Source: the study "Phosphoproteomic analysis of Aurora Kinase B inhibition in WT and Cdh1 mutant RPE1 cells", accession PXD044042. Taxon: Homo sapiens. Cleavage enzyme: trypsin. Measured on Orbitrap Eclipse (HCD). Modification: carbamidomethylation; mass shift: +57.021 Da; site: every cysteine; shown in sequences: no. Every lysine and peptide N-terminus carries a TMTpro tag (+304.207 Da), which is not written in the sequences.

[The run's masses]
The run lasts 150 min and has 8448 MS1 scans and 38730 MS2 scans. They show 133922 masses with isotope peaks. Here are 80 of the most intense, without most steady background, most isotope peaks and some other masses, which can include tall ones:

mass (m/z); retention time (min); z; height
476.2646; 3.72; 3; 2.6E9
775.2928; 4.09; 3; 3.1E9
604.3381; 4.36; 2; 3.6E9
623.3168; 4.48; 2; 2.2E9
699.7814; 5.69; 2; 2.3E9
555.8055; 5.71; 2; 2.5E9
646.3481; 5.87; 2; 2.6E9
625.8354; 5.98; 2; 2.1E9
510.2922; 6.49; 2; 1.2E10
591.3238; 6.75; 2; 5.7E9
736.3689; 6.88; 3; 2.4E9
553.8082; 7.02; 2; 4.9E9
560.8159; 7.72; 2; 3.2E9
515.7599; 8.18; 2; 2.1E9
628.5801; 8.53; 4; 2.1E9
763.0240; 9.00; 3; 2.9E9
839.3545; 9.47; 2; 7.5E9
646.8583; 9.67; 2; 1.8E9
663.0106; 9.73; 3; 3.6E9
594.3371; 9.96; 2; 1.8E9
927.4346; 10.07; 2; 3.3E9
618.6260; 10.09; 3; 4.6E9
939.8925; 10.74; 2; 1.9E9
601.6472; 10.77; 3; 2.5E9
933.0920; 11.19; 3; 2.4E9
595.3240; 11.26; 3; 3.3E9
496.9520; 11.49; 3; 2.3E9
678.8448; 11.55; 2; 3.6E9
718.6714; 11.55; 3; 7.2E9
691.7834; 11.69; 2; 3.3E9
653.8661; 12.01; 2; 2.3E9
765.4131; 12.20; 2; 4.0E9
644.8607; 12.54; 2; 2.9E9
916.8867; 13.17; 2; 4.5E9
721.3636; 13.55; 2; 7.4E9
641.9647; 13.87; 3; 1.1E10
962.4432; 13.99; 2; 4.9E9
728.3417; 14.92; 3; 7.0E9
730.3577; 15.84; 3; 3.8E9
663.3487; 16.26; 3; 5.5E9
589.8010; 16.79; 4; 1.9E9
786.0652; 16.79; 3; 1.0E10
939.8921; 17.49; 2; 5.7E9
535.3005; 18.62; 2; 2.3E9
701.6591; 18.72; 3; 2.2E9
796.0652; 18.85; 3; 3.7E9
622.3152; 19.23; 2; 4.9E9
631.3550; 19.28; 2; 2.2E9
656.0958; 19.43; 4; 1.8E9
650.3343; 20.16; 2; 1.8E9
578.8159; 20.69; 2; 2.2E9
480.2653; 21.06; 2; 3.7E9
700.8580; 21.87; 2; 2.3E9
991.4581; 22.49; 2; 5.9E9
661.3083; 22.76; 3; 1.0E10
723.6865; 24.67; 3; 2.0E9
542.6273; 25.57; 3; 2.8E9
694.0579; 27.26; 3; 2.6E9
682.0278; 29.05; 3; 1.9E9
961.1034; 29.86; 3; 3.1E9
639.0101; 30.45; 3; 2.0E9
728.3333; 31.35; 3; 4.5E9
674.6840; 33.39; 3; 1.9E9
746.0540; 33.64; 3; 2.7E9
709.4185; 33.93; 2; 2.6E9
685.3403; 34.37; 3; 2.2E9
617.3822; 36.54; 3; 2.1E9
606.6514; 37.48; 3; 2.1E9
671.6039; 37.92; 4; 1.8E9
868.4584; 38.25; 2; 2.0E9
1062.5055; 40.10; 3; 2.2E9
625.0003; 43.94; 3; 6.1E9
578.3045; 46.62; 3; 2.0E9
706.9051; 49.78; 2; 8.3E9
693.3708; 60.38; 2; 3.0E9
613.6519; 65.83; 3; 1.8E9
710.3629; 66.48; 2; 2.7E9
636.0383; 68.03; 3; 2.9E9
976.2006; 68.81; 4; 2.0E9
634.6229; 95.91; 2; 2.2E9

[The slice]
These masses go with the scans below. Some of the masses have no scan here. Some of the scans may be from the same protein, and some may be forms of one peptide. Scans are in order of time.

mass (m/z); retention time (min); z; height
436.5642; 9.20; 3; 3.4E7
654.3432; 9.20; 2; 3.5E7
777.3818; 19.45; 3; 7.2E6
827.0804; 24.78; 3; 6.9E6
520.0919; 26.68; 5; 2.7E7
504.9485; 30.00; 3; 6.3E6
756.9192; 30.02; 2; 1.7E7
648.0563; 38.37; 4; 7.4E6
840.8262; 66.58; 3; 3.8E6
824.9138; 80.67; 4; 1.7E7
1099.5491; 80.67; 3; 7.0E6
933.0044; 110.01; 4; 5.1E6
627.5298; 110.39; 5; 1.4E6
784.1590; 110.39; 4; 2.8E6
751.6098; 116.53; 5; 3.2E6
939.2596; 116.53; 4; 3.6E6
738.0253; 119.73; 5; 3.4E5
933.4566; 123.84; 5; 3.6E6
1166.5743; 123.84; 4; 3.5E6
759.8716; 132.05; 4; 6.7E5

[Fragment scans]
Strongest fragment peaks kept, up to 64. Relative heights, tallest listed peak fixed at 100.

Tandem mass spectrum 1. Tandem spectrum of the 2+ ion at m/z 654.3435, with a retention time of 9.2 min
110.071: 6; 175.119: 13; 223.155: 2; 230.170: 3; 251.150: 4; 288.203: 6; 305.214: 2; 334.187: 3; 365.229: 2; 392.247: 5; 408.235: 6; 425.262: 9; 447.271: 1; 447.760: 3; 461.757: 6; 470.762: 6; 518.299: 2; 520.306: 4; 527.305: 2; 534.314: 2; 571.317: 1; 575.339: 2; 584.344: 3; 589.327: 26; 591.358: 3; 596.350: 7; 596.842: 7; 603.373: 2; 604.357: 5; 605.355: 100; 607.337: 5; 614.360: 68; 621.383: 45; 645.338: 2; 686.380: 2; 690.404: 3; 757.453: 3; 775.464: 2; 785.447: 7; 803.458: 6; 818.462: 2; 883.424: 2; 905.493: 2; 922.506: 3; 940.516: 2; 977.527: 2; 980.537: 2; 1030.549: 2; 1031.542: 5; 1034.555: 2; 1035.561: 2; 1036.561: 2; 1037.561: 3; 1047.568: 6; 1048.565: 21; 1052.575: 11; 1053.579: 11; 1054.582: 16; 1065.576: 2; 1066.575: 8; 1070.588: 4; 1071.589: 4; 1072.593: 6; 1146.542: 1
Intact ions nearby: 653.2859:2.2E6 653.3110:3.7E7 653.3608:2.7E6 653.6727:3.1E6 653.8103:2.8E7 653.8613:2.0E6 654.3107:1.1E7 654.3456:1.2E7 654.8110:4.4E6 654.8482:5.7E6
Interpretation: SQS(ph)PVHLR (confident)
Source protein: Msx2-interacting protein (SPEN, Q96T58)
Annotation: prec-H3PO4(2+) 605.355; y5 621.383; b3-H3PO4 589.327; y1 175.119; y3 425.262; b5-H3PO4 785.447; immonium H 110.071; y3-NH3 408.235; y2 288.203; b6-H3PO4(2+) 461.757; b1 392.247; y5-NH3 604.357; internal HL 251.150; b2 520.306; b6-H3PO4 922.506; internal PVH 334.187; y6-H3PO4 690.404; y7-H3PO4 818.462; cleaved tag 305.214; prec-H2O(2+) 645.338; b5 883.424; internal HL-CO 223.155; b4-H3PO4 686.380; b7-H3PO4(2+) 518.299; internal PVHL 447.271

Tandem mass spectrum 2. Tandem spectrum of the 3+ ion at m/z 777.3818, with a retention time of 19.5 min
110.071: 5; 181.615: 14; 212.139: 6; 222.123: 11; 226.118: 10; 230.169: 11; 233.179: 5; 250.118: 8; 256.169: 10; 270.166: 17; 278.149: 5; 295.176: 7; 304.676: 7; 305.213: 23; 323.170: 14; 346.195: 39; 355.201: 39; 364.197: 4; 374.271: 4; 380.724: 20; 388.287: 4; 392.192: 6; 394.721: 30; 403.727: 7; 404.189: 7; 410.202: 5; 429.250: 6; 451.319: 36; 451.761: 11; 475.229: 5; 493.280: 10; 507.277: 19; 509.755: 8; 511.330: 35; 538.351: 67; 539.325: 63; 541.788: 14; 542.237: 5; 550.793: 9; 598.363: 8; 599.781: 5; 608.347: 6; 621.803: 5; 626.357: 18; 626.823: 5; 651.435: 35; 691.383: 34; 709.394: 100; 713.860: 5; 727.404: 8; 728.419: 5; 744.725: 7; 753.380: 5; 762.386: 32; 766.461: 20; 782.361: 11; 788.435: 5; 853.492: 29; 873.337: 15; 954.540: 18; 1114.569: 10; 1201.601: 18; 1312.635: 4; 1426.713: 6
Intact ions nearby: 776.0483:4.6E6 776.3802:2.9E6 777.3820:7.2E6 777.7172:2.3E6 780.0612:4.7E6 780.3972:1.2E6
Interpretation: PHST(ph)PPQSCTSDLSK (likely); alternatively PHS(ph)TPPQSCTSDLSK (unlikely)
Source protein: Msx2-interacting protein (SPEN, Q96T58)
Annotation for the first candidate: b4-H3PO4 709.394; y2 538.351; b2 539.325; b4-H3PO4(2+) 355.201; y1 451.319; y3 651.435; a2 511.330; y11(2+) 762.386; y5 853.492; cleaved tag 305.213; y4 766.461; y8 1201.601; y6 954.540; b3 626.357; b2(2+) 270.166; internal PPQ 323.170; y7 1114.569; internal PQ 226.118; a3 598.363; prec-H3PO4(3+) 744.725; b3-H2O(2+) 304.676; b4(2+) 404.189; b5-H3PO4(2+) 403.727; b3-H2O 608.347; y10 1426.713; internal PPQS 410.202; y10(2+) 713.860; b8-H2O(2+) 599.781; y11-H2O(2+) 753.380; immonium H 110.071; a1 374.271; y9-NH3 1312.635

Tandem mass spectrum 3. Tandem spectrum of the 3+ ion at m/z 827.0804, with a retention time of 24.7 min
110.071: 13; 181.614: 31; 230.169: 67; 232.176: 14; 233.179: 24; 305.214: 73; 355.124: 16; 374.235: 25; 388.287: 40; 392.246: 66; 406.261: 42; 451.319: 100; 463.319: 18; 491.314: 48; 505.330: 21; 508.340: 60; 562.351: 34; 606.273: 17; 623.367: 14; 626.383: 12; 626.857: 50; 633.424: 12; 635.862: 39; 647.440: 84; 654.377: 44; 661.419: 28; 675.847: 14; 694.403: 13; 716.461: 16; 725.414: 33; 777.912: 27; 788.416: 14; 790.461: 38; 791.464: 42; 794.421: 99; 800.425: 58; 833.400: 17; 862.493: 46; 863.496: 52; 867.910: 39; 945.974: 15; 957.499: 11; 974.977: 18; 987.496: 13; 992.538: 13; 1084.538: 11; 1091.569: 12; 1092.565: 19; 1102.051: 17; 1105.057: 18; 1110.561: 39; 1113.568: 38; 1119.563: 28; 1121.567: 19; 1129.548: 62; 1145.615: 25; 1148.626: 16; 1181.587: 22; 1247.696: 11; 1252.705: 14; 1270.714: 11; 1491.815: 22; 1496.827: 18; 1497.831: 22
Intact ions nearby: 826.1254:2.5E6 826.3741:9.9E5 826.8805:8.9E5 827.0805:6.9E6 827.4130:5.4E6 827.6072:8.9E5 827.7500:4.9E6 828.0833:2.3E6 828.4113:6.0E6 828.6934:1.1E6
Interpretation: SVYATMGDHENRS(ph)PVK (confident)
Source protein: Msx2-interacting protein (SPEN, Q96T58)
Annotation: y1 451.319; prec-H3PO4(3+) 794.421; y3 647.440; cleaved tag 305.214; b1 392.246; b8 1129.548; y8-H3PO4(2+) 626.857; b2 491.314; b3 654.377; b13-H3PO4(2+) 867.910; b4 725.414; a2 463.319; b12(2+) 833.400; y4-H3PO4 716.461; y14-H3PO4(2+) 945.974; y8(2+) 675.847; y8-H3PO4 1252.705; immonium H 110.071; a3 626.383; b6 957.499

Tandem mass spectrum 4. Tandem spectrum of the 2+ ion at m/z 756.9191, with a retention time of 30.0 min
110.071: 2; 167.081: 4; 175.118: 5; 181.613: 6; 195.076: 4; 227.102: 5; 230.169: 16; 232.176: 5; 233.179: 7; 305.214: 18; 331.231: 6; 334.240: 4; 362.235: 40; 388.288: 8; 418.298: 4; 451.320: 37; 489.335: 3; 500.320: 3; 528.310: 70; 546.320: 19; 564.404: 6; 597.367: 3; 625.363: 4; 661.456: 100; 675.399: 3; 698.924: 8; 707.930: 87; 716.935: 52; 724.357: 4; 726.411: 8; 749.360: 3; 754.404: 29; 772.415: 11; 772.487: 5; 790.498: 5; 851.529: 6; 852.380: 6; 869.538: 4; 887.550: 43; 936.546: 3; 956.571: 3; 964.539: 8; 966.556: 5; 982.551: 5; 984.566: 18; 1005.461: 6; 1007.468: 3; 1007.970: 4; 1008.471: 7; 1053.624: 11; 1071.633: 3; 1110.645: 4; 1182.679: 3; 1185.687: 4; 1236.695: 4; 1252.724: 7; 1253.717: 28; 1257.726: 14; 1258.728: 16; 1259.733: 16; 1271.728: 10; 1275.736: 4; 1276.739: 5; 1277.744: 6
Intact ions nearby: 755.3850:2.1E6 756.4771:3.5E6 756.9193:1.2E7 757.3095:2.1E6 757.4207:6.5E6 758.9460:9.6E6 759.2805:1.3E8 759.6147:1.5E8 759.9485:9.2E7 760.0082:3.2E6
Interpretation: GPS(ph)PEPLK (confident)
Source protein: Centromere protein I (CENPI, Q92674)
Annotation: y3 661.456; prec-H3PO4(2+) 707.930; b3-H3PO4 528.310; y5 887.550; b1 362.235; y1 451.320; b5-H3PO4 754.404; cleaved tag 305.214; y7-H3PO4 1053.624; b7-H3PO4 964.539; b5 852.380; y2 564.404; y4-H2O 772.487; y4 790.498; internal PE 227.102; b4-H3PO4 625.363; a1 334.240; y5-H2O 869.538; y6-H3PO4 956.571

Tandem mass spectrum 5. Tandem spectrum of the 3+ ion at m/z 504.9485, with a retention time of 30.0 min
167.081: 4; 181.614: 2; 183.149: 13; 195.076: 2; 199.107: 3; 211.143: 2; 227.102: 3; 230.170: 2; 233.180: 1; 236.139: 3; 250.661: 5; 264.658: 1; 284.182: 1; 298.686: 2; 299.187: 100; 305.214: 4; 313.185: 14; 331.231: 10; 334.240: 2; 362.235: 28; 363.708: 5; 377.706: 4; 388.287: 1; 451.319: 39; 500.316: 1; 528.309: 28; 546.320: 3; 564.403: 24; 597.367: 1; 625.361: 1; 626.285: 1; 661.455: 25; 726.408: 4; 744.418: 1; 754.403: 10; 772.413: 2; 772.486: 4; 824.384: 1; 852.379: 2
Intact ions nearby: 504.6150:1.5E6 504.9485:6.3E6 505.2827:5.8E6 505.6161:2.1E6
Same neutral mass as scan 4, in a different charge state and at about the same time. Recurring here: that scan's b1, b5, y1, y2 and y3.
Interpretation: GPS(ph)PEPLK (confident)
Source protein: Centromere protein I (CENPI, Q92674)
Annotation: y1 451.319; b1 362.235; b3-H3PO4 528.309; y3 661.455; y2 564.403; internal PL-CO 183.149; b5-H3PO4 754.403; y3(2+) 331.231; cleaved tag 305.214; y4-H2O 772.486; internal PE 227.102; internal PE-CO 199.107; b5 852.379; internal PL 211.143; a1 334.240; b4-H3PO4 625.361; a5 824.384; b3 626.285

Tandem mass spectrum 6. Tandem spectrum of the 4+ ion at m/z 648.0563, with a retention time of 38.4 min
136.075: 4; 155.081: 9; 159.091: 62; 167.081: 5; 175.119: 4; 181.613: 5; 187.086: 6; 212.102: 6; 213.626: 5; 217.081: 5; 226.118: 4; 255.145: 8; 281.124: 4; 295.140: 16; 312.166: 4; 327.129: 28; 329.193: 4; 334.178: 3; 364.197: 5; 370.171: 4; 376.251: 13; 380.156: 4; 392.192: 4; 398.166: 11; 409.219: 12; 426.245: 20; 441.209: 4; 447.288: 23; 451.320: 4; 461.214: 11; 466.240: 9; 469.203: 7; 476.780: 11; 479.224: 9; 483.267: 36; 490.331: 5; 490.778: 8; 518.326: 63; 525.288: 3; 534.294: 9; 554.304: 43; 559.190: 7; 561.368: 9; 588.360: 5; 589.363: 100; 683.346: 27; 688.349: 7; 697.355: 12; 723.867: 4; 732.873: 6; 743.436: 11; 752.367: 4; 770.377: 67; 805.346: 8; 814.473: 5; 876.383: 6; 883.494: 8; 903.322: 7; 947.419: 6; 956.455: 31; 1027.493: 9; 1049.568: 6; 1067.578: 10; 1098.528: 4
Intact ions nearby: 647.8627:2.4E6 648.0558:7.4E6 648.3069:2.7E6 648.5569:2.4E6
Interpretation: AAAAPGAS(ph)PSPGGDAAWSEAGPGPR (probable)
Source protein: DNA mismatch repair protein Msh6 (MSH6, P52701)
Annotation: b4 589.363; y8 770.377; b3 518.326; immonium W 159.091; y6 554.304; y5 483.267; y9 956.455; internal PGGD 327.129; y7 683.346; b2 447.288; y4 426.245; b1 376.251; y4-NH3 409.219; b6 743.436; internal PGGDA 398.166; b10-H3PO4 1067.578; y5-NH3 466.240; internal PG 155.081; y10 1027.493; a4 561.368; b8-H3PO4 883.494; y2-NH3 255.145; internal PGGDAA 469.203; internal PGG 212.102; a3 490.331; internal SE 217.081; b7 814.473; y4(2+) 213.626; y3 329.193; y8-H2O 752.367; internal APG 226.118; y1 175.119; y11 1098.528; y3-NH3 312.166

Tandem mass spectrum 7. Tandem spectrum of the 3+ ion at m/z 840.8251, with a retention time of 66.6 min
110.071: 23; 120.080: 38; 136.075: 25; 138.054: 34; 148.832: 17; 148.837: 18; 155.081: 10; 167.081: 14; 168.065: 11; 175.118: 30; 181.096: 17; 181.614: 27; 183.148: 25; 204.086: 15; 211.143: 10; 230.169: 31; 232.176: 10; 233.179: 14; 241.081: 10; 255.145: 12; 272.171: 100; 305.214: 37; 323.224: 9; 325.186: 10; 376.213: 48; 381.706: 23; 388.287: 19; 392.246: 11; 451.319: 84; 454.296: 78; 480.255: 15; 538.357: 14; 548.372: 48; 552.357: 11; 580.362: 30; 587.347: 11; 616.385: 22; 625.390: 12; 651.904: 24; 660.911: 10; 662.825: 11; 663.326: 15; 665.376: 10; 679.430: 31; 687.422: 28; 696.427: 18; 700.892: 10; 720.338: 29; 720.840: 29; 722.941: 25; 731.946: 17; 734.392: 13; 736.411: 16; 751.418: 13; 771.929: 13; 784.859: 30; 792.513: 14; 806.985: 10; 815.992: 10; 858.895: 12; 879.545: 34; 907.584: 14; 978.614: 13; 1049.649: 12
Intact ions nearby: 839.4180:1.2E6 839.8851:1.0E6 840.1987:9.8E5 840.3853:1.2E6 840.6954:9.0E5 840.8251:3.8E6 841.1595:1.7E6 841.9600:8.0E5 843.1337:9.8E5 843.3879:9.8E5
Interpretation: SKT(ph)PVQAAAVSIVEK (confident)
Source protein: Msx2-interacting protein (SPEN, Q96T58)
Annotation: y1 451.319; b3-H3PO4(2+) 454.296; cleaved tag 305.214; y5 879.545; y3 679.430; y2 580.362; b8-H3PO4(2+) 687.422; b9-H3PO4(2+) 722.941; b7-H3PO4(2+) 651.904; b6-H3PO4(2+) 616.385; b8(2+) 736.411; b3-H3PO4 907.584; y4 792.513; y6 978.614; b9(2+) 771.929; y7 1049.649; b5-H3PO4(2+) 552.357; b1 392.246; b7(2+) 700.892; b6(2+) 665.376; internal PVQ 325.186; b11-H3PO4(2+) 815.992

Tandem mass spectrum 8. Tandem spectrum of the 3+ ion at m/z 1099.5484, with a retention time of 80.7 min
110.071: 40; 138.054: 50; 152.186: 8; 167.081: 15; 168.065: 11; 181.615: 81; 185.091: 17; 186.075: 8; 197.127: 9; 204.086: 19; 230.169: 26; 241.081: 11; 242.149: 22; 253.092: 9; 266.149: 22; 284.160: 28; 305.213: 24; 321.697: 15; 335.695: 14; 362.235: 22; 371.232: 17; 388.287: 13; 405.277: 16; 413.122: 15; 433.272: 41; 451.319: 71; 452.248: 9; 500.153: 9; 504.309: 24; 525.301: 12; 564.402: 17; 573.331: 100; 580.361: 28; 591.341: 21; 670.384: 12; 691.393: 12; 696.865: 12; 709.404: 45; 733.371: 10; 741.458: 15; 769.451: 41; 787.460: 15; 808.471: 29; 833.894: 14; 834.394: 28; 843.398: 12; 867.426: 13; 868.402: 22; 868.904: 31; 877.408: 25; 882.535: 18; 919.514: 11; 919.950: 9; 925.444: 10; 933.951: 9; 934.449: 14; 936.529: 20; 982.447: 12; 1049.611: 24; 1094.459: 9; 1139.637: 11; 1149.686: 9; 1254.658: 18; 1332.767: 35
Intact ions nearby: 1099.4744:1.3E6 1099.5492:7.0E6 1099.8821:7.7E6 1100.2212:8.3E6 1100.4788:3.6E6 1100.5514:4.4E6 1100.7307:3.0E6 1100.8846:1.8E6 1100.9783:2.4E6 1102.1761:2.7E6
Interpretation: GAAS(ph)PVLQEDHCDSLPSVLQVEEK (confident)
Source protein: Junction-mediating and -regulatory protein (JMY, Q8N9B5)
Annotation: b4-H3PO4 573.331; y1 451.319; y3 709.404; b2 433.272; b6-H3PO4 769.451; immonium H 110.071; y9 1332.767; y4 808.471; y2 580.361; internal PSV 284.160; b14-H3PO4(2+) 877.408; y6 1049.611; cleaved tag 305.213; b3 504.309; internal LQ 242.149; internal PSV-H2O 266.149; b1 362.235; y5 936.529; b10-H3PO4 1254.658; b7-H3PO4 882.535; internal PS 185.091; a2 405.277; internal DHC 413.122; internal PS-H2O 167.081; b13-H3PO4(2+) 833.894; b15-H3PO4(2+) M+1 934.449; b6 867.426; b5-H3PO4 670.384; internal PSVLQ 525.301; y3-H2O 691.393; b9-H3PO4 1139.637; b15-H3PO4(2+) 933.951; internal DH 253.092; internal PV 197.127; internal HCDS 500.153

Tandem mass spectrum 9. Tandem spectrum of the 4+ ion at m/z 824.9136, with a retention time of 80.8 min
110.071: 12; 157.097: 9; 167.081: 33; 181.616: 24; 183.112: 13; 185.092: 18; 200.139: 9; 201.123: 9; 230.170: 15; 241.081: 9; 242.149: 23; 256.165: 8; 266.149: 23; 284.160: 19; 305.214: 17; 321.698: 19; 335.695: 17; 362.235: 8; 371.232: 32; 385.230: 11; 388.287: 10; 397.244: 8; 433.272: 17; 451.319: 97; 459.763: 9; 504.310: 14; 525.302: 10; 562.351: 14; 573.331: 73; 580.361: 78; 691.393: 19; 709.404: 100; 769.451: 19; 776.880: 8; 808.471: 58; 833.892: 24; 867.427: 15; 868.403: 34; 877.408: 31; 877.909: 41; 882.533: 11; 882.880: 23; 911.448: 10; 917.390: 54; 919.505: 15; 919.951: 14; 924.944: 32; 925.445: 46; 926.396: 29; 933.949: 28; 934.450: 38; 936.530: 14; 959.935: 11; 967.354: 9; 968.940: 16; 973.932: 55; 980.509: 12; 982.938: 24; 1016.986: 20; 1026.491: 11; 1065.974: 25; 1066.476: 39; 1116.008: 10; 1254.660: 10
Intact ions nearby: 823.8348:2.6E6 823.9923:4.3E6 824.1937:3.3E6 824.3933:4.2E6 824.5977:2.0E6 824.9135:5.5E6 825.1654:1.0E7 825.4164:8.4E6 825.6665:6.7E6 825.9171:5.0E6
Same neutral mass as scan 8, in a different charge state and at about the same time. Shared peaks include scan 8's b2, b3, b6, y1, y2, y3, y4 and y5.
Interpretation: GAAS(ph)PVLQEDHCDSLPSVLQVEEK (confident)
Source protein: Junction-mediating and -regulatory protein (JMY, Q8N9B5)
Annotation: y3 709.404; y1 451.319; y2 580.361; b4-H3PO4 573.331; y4 808.471; b15-H2O(2+) 973.932; b14-H2O(2+) 917.390; b14-H3PO4(2+) M+1 877.909; b17-NH3(2+) 1066.476; b15-H3PO4(2+) M+1 934.450; internal PS-H2O 167.081; b14-H3PO4(2+) 877.408; b14(2+) 926.396; b15-H3PO4(2+) 933.949; b17-H2O(2+) 1065.974; b15(2+) 982.938; b13-H3PO4(2+) 833.892; internal LQ 242.149; internal PSV-H2O 266.149; b13(2+) 882.880; b6-H3PO4 769.451; y3-H2O 691.393; internal PSV 284.160; internal PS 185.092; cleaved tag 305.214; b2 433.272; b6 867.427; y5-NH3 919.505; b3 504.310; y2-H2O 562.351; y5 936.530; internal SL-H2O 183.112; b7 980.509; immonium H 110.071; b7-H3PO4 882.533; b10-H3PO4 1254.660; internal PSVLQ 525.302; b18-NH3(2+) 1116.008; internal PS-CO 157.097; internal SL 201.123; y5-H2O(2+) 459.763; b1 362.235; internal LPSV 397.244

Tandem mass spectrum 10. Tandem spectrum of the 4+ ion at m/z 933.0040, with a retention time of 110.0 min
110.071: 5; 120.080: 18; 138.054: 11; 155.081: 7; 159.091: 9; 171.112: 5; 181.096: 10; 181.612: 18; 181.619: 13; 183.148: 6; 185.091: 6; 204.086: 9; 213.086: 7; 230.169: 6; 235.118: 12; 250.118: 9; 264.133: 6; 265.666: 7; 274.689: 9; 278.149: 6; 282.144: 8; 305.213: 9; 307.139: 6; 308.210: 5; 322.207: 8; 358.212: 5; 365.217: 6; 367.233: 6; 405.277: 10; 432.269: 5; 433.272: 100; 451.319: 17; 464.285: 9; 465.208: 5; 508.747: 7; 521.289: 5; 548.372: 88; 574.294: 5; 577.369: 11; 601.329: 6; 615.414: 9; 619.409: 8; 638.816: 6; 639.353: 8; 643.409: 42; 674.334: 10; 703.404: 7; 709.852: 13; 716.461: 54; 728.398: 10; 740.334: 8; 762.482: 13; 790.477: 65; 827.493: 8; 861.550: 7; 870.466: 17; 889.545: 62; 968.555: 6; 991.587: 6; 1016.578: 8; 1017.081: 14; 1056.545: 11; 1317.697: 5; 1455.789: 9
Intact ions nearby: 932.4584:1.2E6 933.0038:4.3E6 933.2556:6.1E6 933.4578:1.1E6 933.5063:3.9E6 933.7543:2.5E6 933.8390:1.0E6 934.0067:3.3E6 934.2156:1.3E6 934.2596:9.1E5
Interpretation: QPLFVPTTSGPST(ph)PPGLVLPHTEFQPAPK (unlikely); alternatively QPLFVPTTS(ph)GPSTPPGLVLPHTEFQPAPK (unlikely); alternatively QPLFVPTT(ph)SGPSTPPGLVLPHTEFQPAPK (unlikely); alternatively QPLFVPT(ph)TSGPSTPPGLVLPHTEFQPAPK (unlikely)
Source protein: Msx2-interacting protein (SPEN, Q96T58), if the peptide is right
Annotation for the first candidate: b1 433.272; y2 548.372; b4 790.477; b5 889.545; y4 716.461; b3 643.409; immonium F 120.080; y1 451.319; y16(2+) M+1 1017.081; a4 762.482; internal PH 235.118; internal PPGLVL 577.369; a1 405.277; y10(2+) 728.398; a3 615.414; cleaved tag 305.213; y2(2+) 274.689; internal PPGLV 464.285; y10 1455.789; y16(2+) 1016.578; internal PHTEFQ 740.334; y5-NH3 827.493; y3 619.409; a5 861.550; internal GP 155.081; internal PPGL 365.217; y6 991.587; internal PGLV 367.233; internal PS 185.091; internal GL 171.112; internal PLF 358.212; immonium H 110.071; internal PHTE 465.208

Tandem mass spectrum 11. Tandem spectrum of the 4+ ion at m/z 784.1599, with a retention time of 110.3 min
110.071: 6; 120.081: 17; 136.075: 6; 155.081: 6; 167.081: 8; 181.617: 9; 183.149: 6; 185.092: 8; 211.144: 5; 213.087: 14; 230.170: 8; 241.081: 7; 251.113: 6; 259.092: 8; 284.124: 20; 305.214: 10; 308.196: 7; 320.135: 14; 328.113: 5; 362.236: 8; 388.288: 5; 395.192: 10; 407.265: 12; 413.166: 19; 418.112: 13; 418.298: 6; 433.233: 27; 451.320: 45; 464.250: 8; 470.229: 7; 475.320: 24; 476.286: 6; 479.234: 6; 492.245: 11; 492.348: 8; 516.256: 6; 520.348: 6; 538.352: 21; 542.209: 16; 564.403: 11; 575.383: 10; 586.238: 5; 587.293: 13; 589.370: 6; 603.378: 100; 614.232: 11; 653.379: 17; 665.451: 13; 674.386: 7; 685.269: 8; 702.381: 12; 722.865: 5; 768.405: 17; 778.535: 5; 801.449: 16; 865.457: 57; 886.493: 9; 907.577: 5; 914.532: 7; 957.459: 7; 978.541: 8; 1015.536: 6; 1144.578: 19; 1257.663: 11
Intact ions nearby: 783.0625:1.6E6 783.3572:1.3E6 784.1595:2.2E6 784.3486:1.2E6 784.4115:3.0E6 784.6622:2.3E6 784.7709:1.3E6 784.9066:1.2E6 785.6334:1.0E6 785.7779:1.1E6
Interpretation: GLQPGEEELPDIS(ph)PPIVIPDDSK (confident)
Source protein: Ubiquitin carboxyl-terminal hydrolase 13 (USP13, Q92995)
Annotation: b3 603.378; y5 865.457; y1 451.320; y5(2+) 433.233; b2 475.320; y2 538.352; internal PGE 284.124; internal PGEE 413.166; b8 1144.578; y4 768.405; y3 653.379; internal PGEEE 542.209; internal PD 213.087; internal PPIV 407.265; b9 1257.663; a3 575.383; cleaved tag 305.214; b6 886.493; internal EE 259.092; internal PD-CO 185.092; y6 978.541; b1 362.236; internal PPI 308.196; internal EE-H2O 241.081; internal PG 155.081; b7 1015.536; internal PPIVI 520.348; internal LP-CO 183.149; internal LP 211.144; internal PDD 328.113

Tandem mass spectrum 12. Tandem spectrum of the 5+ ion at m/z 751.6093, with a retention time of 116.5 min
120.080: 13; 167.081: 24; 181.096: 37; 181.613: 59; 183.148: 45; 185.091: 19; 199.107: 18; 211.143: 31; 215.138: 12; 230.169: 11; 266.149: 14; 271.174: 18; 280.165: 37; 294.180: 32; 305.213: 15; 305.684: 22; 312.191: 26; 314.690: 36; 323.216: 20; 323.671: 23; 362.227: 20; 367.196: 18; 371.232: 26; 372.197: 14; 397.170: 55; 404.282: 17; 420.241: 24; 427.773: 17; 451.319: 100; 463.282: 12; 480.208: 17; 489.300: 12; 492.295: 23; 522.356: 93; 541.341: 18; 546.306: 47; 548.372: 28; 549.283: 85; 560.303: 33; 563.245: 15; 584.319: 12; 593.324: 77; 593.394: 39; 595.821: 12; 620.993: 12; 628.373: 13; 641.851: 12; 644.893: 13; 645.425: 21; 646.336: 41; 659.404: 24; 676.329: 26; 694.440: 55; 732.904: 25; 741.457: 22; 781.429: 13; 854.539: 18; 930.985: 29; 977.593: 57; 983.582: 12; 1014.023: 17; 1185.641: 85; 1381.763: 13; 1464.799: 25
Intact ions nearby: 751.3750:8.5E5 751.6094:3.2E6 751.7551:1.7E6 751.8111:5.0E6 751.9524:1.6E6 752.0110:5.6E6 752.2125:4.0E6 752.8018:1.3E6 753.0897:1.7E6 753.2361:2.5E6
Interpretation: VHSIIESDPVT(ph)PPSDPSIPIPTLPSVTAAK (confident)
Source protein: Msx2-interacting protein (SPEN, Q96T58)
Annotation: y1 451.319; y2 522.356; b8 1185.641; b8(2+) 593.324; y7 977.593; internal PPSD 397.170; y4 694.440; internal IP-CO 183.148; y3 593.394; internal PT-H2O 181.096; b3(2+) 314.690; internal IPT-H2O 294.180; internal IP 211.143; b15-H3PO4(2+) 930.985; b4(2+) 371.232; internal IPT 312.191; b11-H3PO4(2+) 732.904; b11-H3PO4 1464.799; internal PS-H2O 167.081; b6(2+) 492.295; b3-H2O(2+) 305.684; b4 741.457; b4-H2O(2+) 362.227; internal PS 185.091; b2(2+) 271.174; internal PT 199.107; b5 854.539; b2 541.341; b5(2+) 427.773; b1 404.282; cleaved tag 305.213; y10(2+) 644.893; b10 1381.763; b3 628.373; b12-H3PO4(2+) 781.429; internal TL 215.138; b9(2+) 641.851; b8-H2O(2+) 584.319; y7(2+) 489.300; b6 983.582

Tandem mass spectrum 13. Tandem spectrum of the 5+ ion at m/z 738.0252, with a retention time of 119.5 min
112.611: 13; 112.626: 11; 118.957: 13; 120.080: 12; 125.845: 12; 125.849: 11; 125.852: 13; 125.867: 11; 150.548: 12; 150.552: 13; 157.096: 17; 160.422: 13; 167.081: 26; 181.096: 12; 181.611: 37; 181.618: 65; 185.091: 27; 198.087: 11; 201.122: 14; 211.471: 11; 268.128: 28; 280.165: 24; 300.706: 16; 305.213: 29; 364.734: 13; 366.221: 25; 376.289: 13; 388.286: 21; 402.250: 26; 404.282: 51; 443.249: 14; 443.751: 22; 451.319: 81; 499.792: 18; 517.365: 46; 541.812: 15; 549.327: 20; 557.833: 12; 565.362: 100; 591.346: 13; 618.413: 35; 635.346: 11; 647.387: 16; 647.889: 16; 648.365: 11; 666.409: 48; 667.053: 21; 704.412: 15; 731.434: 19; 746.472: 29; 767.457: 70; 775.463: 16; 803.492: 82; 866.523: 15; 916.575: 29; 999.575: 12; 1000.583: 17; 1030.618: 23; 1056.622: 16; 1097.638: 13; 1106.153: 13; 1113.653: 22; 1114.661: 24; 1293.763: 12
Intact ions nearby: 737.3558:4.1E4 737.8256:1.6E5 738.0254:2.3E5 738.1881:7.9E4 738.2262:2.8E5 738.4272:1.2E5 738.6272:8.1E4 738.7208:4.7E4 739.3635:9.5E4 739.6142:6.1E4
Interpretation: VLTQGINT(ph)PPVLVHNQLVLTPSIVTTNK selected as M+1 (probable)
Source protein: Msx2-interacting protein (SPEN, Q96T58)
Annotation: y2 565.362; b5 803.492; y1 451.319; y4 767.457; b1 404.282; y3 666.409; b2 517.365; b3 618.413; b6 916.575; cleaved tag 305.213; b4 746.472; internal PS 185.091; internal PS-H2O 167.081; b8-H3PO4 M+1 1114.661; b7 1030.618; b8-H3PO4 1113.653; internal PS-CO 157.096; y5 866.523; internal SI 201.122; a1 376.289; b16-H3PO4(2+) 999.575

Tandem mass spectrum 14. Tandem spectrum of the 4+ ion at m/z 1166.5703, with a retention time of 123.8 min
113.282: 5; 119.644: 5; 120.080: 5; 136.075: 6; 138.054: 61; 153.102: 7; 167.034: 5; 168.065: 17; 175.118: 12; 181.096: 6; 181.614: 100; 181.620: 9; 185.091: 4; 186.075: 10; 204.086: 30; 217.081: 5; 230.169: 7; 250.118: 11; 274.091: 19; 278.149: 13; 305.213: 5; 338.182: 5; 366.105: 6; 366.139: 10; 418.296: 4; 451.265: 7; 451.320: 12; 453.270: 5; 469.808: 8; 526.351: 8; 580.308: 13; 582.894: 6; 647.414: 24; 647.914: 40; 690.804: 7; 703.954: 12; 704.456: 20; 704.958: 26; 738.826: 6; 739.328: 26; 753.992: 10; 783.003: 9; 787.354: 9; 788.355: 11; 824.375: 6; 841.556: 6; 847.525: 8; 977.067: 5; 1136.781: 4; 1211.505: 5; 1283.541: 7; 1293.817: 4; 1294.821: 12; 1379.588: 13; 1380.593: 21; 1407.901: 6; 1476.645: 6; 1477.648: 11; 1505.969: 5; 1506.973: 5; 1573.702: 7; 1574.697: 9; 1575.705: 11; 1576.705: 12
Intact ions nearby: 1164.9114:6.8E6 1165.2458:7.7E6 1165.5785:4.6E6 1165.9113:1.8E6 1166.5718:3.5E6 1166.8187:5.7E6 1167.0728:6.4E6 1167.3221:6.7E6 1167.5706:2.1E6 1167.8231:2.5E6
Interpretation: RPAVLPLLELVGESGNNTSTDGSLPST(ph)PPPAEEEEDELYR (unlikely); alternatively RPAVLPLLELVGESGNNTSTDGSLPS(ph)TPPPAEEEEDELYR (unlikely); alternatively RPAVLPLLELVGESGNNTSTDGS(ph)LPSTPPPAEEEEDELYR (unlikely); alternatively RPAVLPLLELVGESGNNTS(ph)TDGSLPSTPPPAEEEEDELYR (unlikely)
Source protein: Induced myeloid leukemia cell differentiation protein Mcl-1 (MCL1, Q07820), if the peptide is right
Annotation for the first candidate: b10(2+) M+2 704.958; b9(2+) 647.414; y11 M+1 1380.593; b10(2+) M+1 704.456; y4 580.308; y11 1379.588; y13 M+3 1576.705; y1 175.118; b10(2+) 703.954; y13 M+2 1575.705; y13(2+) 787.354; y13 M+1 1574.697; b6(2+) 469.808; b7(2+) 526.351; y3 451.265; y13 1573.702; b8(2+) 582.894; b5 841.556; y12(2+) 738.826; y12 1476.645; y6 824.375; immonium Y 136.075; internal PST(ph) 366.105; internal PLLE 453.270; y9 1211.505; b11 M+1 1506.973; y2 338.182; cleaved tag 305.213; b11 1505.969; b9 1293.817

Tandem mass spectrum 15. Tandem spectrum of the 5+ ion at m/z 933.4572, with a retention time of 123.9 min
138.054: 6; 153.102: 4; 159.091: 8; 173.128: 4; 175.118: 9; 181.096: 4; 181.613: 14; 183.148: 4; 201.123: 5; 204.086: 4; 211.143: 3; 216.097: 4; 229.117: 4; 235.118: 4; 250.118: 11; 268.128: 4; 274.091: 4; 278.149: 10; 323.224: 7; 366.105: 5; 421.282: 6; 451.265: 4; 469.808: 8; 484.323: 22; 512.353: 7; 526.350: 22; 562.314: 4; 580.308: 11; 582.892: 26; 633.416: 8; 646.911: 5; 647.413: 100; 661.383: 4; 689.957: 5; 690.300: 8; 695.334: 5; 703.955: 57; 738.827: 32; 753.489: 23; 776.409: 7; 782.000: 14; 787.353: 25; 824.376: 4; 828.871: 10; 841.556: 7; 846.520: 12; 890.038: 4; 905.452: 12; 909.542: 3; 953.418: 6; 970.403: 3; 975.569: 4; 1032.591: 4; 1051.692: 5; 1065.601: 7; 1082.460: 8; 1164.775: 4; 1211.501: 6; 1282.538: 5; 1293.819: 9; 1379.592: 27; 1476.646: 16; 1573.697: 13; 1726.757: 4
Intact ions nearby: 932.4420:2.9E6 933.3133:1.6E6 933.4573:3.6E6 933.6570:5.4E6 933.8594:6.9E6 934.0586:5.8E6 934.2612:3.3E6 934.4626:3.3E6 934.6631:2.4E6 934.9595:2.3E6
Interpretation: RPAVLPLLELVGESGNNTSTDGSLPST(ph)PPPAEEEEDELYR (likely); alternatively RPAVLPLLELVGESGNNTSTDGS(ph)LPSTPPPAEEEEDELYR (unlikely); alternatively RPAVLPLLELVGESGNNTSTDGSLPS(ph)TPPPAEEEEDELYR (unlikely); alternatively RPAVLPLLELVGESGNNTS(ph)TDGSLPSTPPPAEEEEDELYR (unlikely)
Source protein: Induced myeloid leukemia cell differentiation protein Mcl-1 (MCL1, Q07820)
Annotation for the first candidate: b9(2+) 647.413; b10(2+) 703.955; y12(2+) 738.827; y11 1379.592; b8(2+) 582.892; y13(2+) 787.353; b11(2+) 753.489; b7(2+) 526.350; y12 1476.646; b12(2+) 782.000; y13 1573.697; b13(2+) 846.520; y4 580.308; y14-H3PO4(2+) 828.871; b9 1293.819; y1 175.118; b6(2+) 469.808; y11(2+) 690.300; y8 1082.460; b5 841.556; y7 953.418; b5(2+) 421.282; y9 1211.501; y10 1282.538; b7 1051.692; internal PST(ph) 366.105; y5 695.334; internal SL 201.123; b16(2+) 975.569; y6 824.376; b17(2+) 1032.591; internal SL-CO 173.128; y3 451.265; b14(2+) 890.038; b8 1164.775; internal LP-CO 183.148; internal NT 216.097; b15-H2O(2+) 909.542; internal LP 211.143

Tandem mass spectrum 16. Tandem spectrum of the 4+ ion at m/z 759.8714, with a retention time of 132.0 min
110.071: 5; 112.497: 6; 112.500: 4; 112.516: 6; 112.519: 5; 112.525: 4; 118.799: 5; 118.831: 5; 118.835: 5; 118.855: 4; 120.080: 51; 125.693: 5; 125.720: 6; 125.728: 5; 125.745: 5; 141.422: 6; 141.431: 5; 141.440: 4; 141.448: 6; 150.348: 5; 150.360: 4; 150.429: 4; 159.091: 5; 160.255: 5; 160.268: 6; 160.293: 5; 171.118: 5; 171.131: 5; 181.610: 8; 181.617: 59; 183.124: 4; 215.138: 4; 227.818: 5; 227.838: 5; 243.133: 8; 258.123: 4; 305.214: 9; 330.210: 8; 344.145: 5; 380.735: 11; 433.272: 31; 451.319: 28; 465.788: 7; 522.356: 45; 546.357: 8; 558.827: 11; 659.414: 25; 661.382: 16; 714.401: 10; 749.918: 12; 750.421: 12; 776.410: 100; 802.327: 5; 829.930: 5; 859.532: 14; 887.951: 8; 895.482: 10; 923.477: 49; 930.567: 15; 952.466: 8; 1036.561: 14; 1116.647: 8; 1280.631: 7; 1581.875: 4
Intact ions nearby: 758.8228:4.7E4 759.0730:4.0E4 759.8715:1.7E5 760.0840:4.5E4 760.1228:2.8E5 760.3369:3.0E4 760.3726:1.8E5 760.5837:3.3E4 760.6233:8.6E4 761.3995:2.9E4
Interpretation: QLDDFLEDCAS(ph)ELWAVTHAK (confident)
Source protein: Protein moonraker (KIAA0753, Q2KHM9)
Annotation: b4 776.410; immonium F 120.080; b5 923.477; y2 522.356; b1 433.272; y1 451.319; y3 659.414; b3 661.382; y6 930.567; b6 1036.561; y5 859.532; y11-H3PO4(2+) M+1 750.421; y11-H3PO4(2+) 749.918; y7(2+) 558.827; y4(2+) 380.735; y10-H3PO4(2+) 714.401; a5 895.482; cleaved tag 305.214; b2 546.357; y3(2+) 330.210; internal LE 243.133; y7 1116.647; b8 1280.631; y6(2+) 465.788; immonium H 110.071; internal LDD 344.145; y12-H3PO4(2+) 829.930; immonium W 159.091; internal LE-CO 215.138; internal WA 258.123

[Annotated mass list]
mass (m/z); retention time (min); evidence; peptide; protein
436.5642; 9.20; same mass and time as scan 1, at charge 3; SQS(ph)PVHLR; SPEN
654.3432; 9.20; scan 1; SQS(ph)PVHLR; SPEN
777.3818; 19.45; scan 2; PHST(ph)PPQSCTSDLSK (site uncertain); SPEN
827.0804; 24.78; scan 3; SVYATMGDHENRS(ph)PVK; SPEN
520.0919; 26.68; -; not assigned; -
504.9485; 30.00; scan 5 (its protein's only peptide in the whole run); GPS(ph)PEPLK; CENPI (rests on one peptide)
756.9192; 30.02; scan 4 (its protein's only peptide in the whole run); GPS(ph)PEPLK; CENPI (rests on one peptide)
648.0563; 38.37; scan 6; AAAAPGAS(ph)PSPGGDAAWSEAGPGPR; MSH6
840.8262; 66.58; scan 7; SKT(ph)PVQAAAVSIVEK; SPEN
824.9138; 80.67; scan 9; GAAS(ph)PVLQEDHCDSLPSVLQVEEK; JMY
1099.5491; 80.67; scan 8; GAAS(ph)PVLQEDHCDSLPSVLQVEEK; JMY
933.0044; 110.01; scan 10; QPLFVPTTSGPST(ph)PPGLVLPHTEFQPAPK (only a guess); SPEN, if the peptide is right
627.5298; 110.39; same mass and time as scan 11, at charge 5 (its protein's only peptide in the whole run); GLQPGEEELPDIS(ph)PPIVIPDDSK; USP13 (rests on one peptide)
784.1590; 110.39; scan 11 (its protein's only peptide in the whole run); GLQPGEEELPDIS(ph)PPIVIPDDSK; USP13 (rests on one peptide)
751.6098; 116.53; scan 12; VHSIIESDPVT(ph)PPSDPSIPIPTLPSVTAAK; SPEN
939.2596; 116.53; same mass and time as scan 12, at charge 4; VHSIIESDPVT(ph)PPSDPSIPIPTLPSVTAAK; SPEN
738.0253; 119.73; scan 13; VLTQGINT(ph)PPVLVHNQLVLTPSIVTTNK selected as M+1; SPEN
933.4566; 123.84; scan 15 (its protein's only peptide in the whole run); RPAVLPLLELVGESGNNTSTDGSLPST(ph)PPPAEEEEDELYR (site uncertain); MCL1 (rests on one peptide)
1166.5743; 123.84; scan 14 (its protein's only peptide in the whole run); RPAVLPLLELVGESGNNTSTDGSLPST(ph)PPPAEEEEDELYR (only a guess); MCL1, if the peptide is right (rests on one peptide)
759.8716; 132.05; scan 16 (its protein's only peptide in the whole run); QLDDFLEDCAS(ph)ELWAVTHAK; KIAA0753 (rests on one peptide)

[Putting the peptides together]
- Scans 1, 2, 3, 7, 12 and 13: 6 peptides of Msx2-interacting protein (SPEN, Q96T58). These scans cover residues 725-732, 1824-1838, 1906-1921, 2390-2404, 2450-2479 and 2931-2958 of its 3664 residues. Scan 10 may belong here too.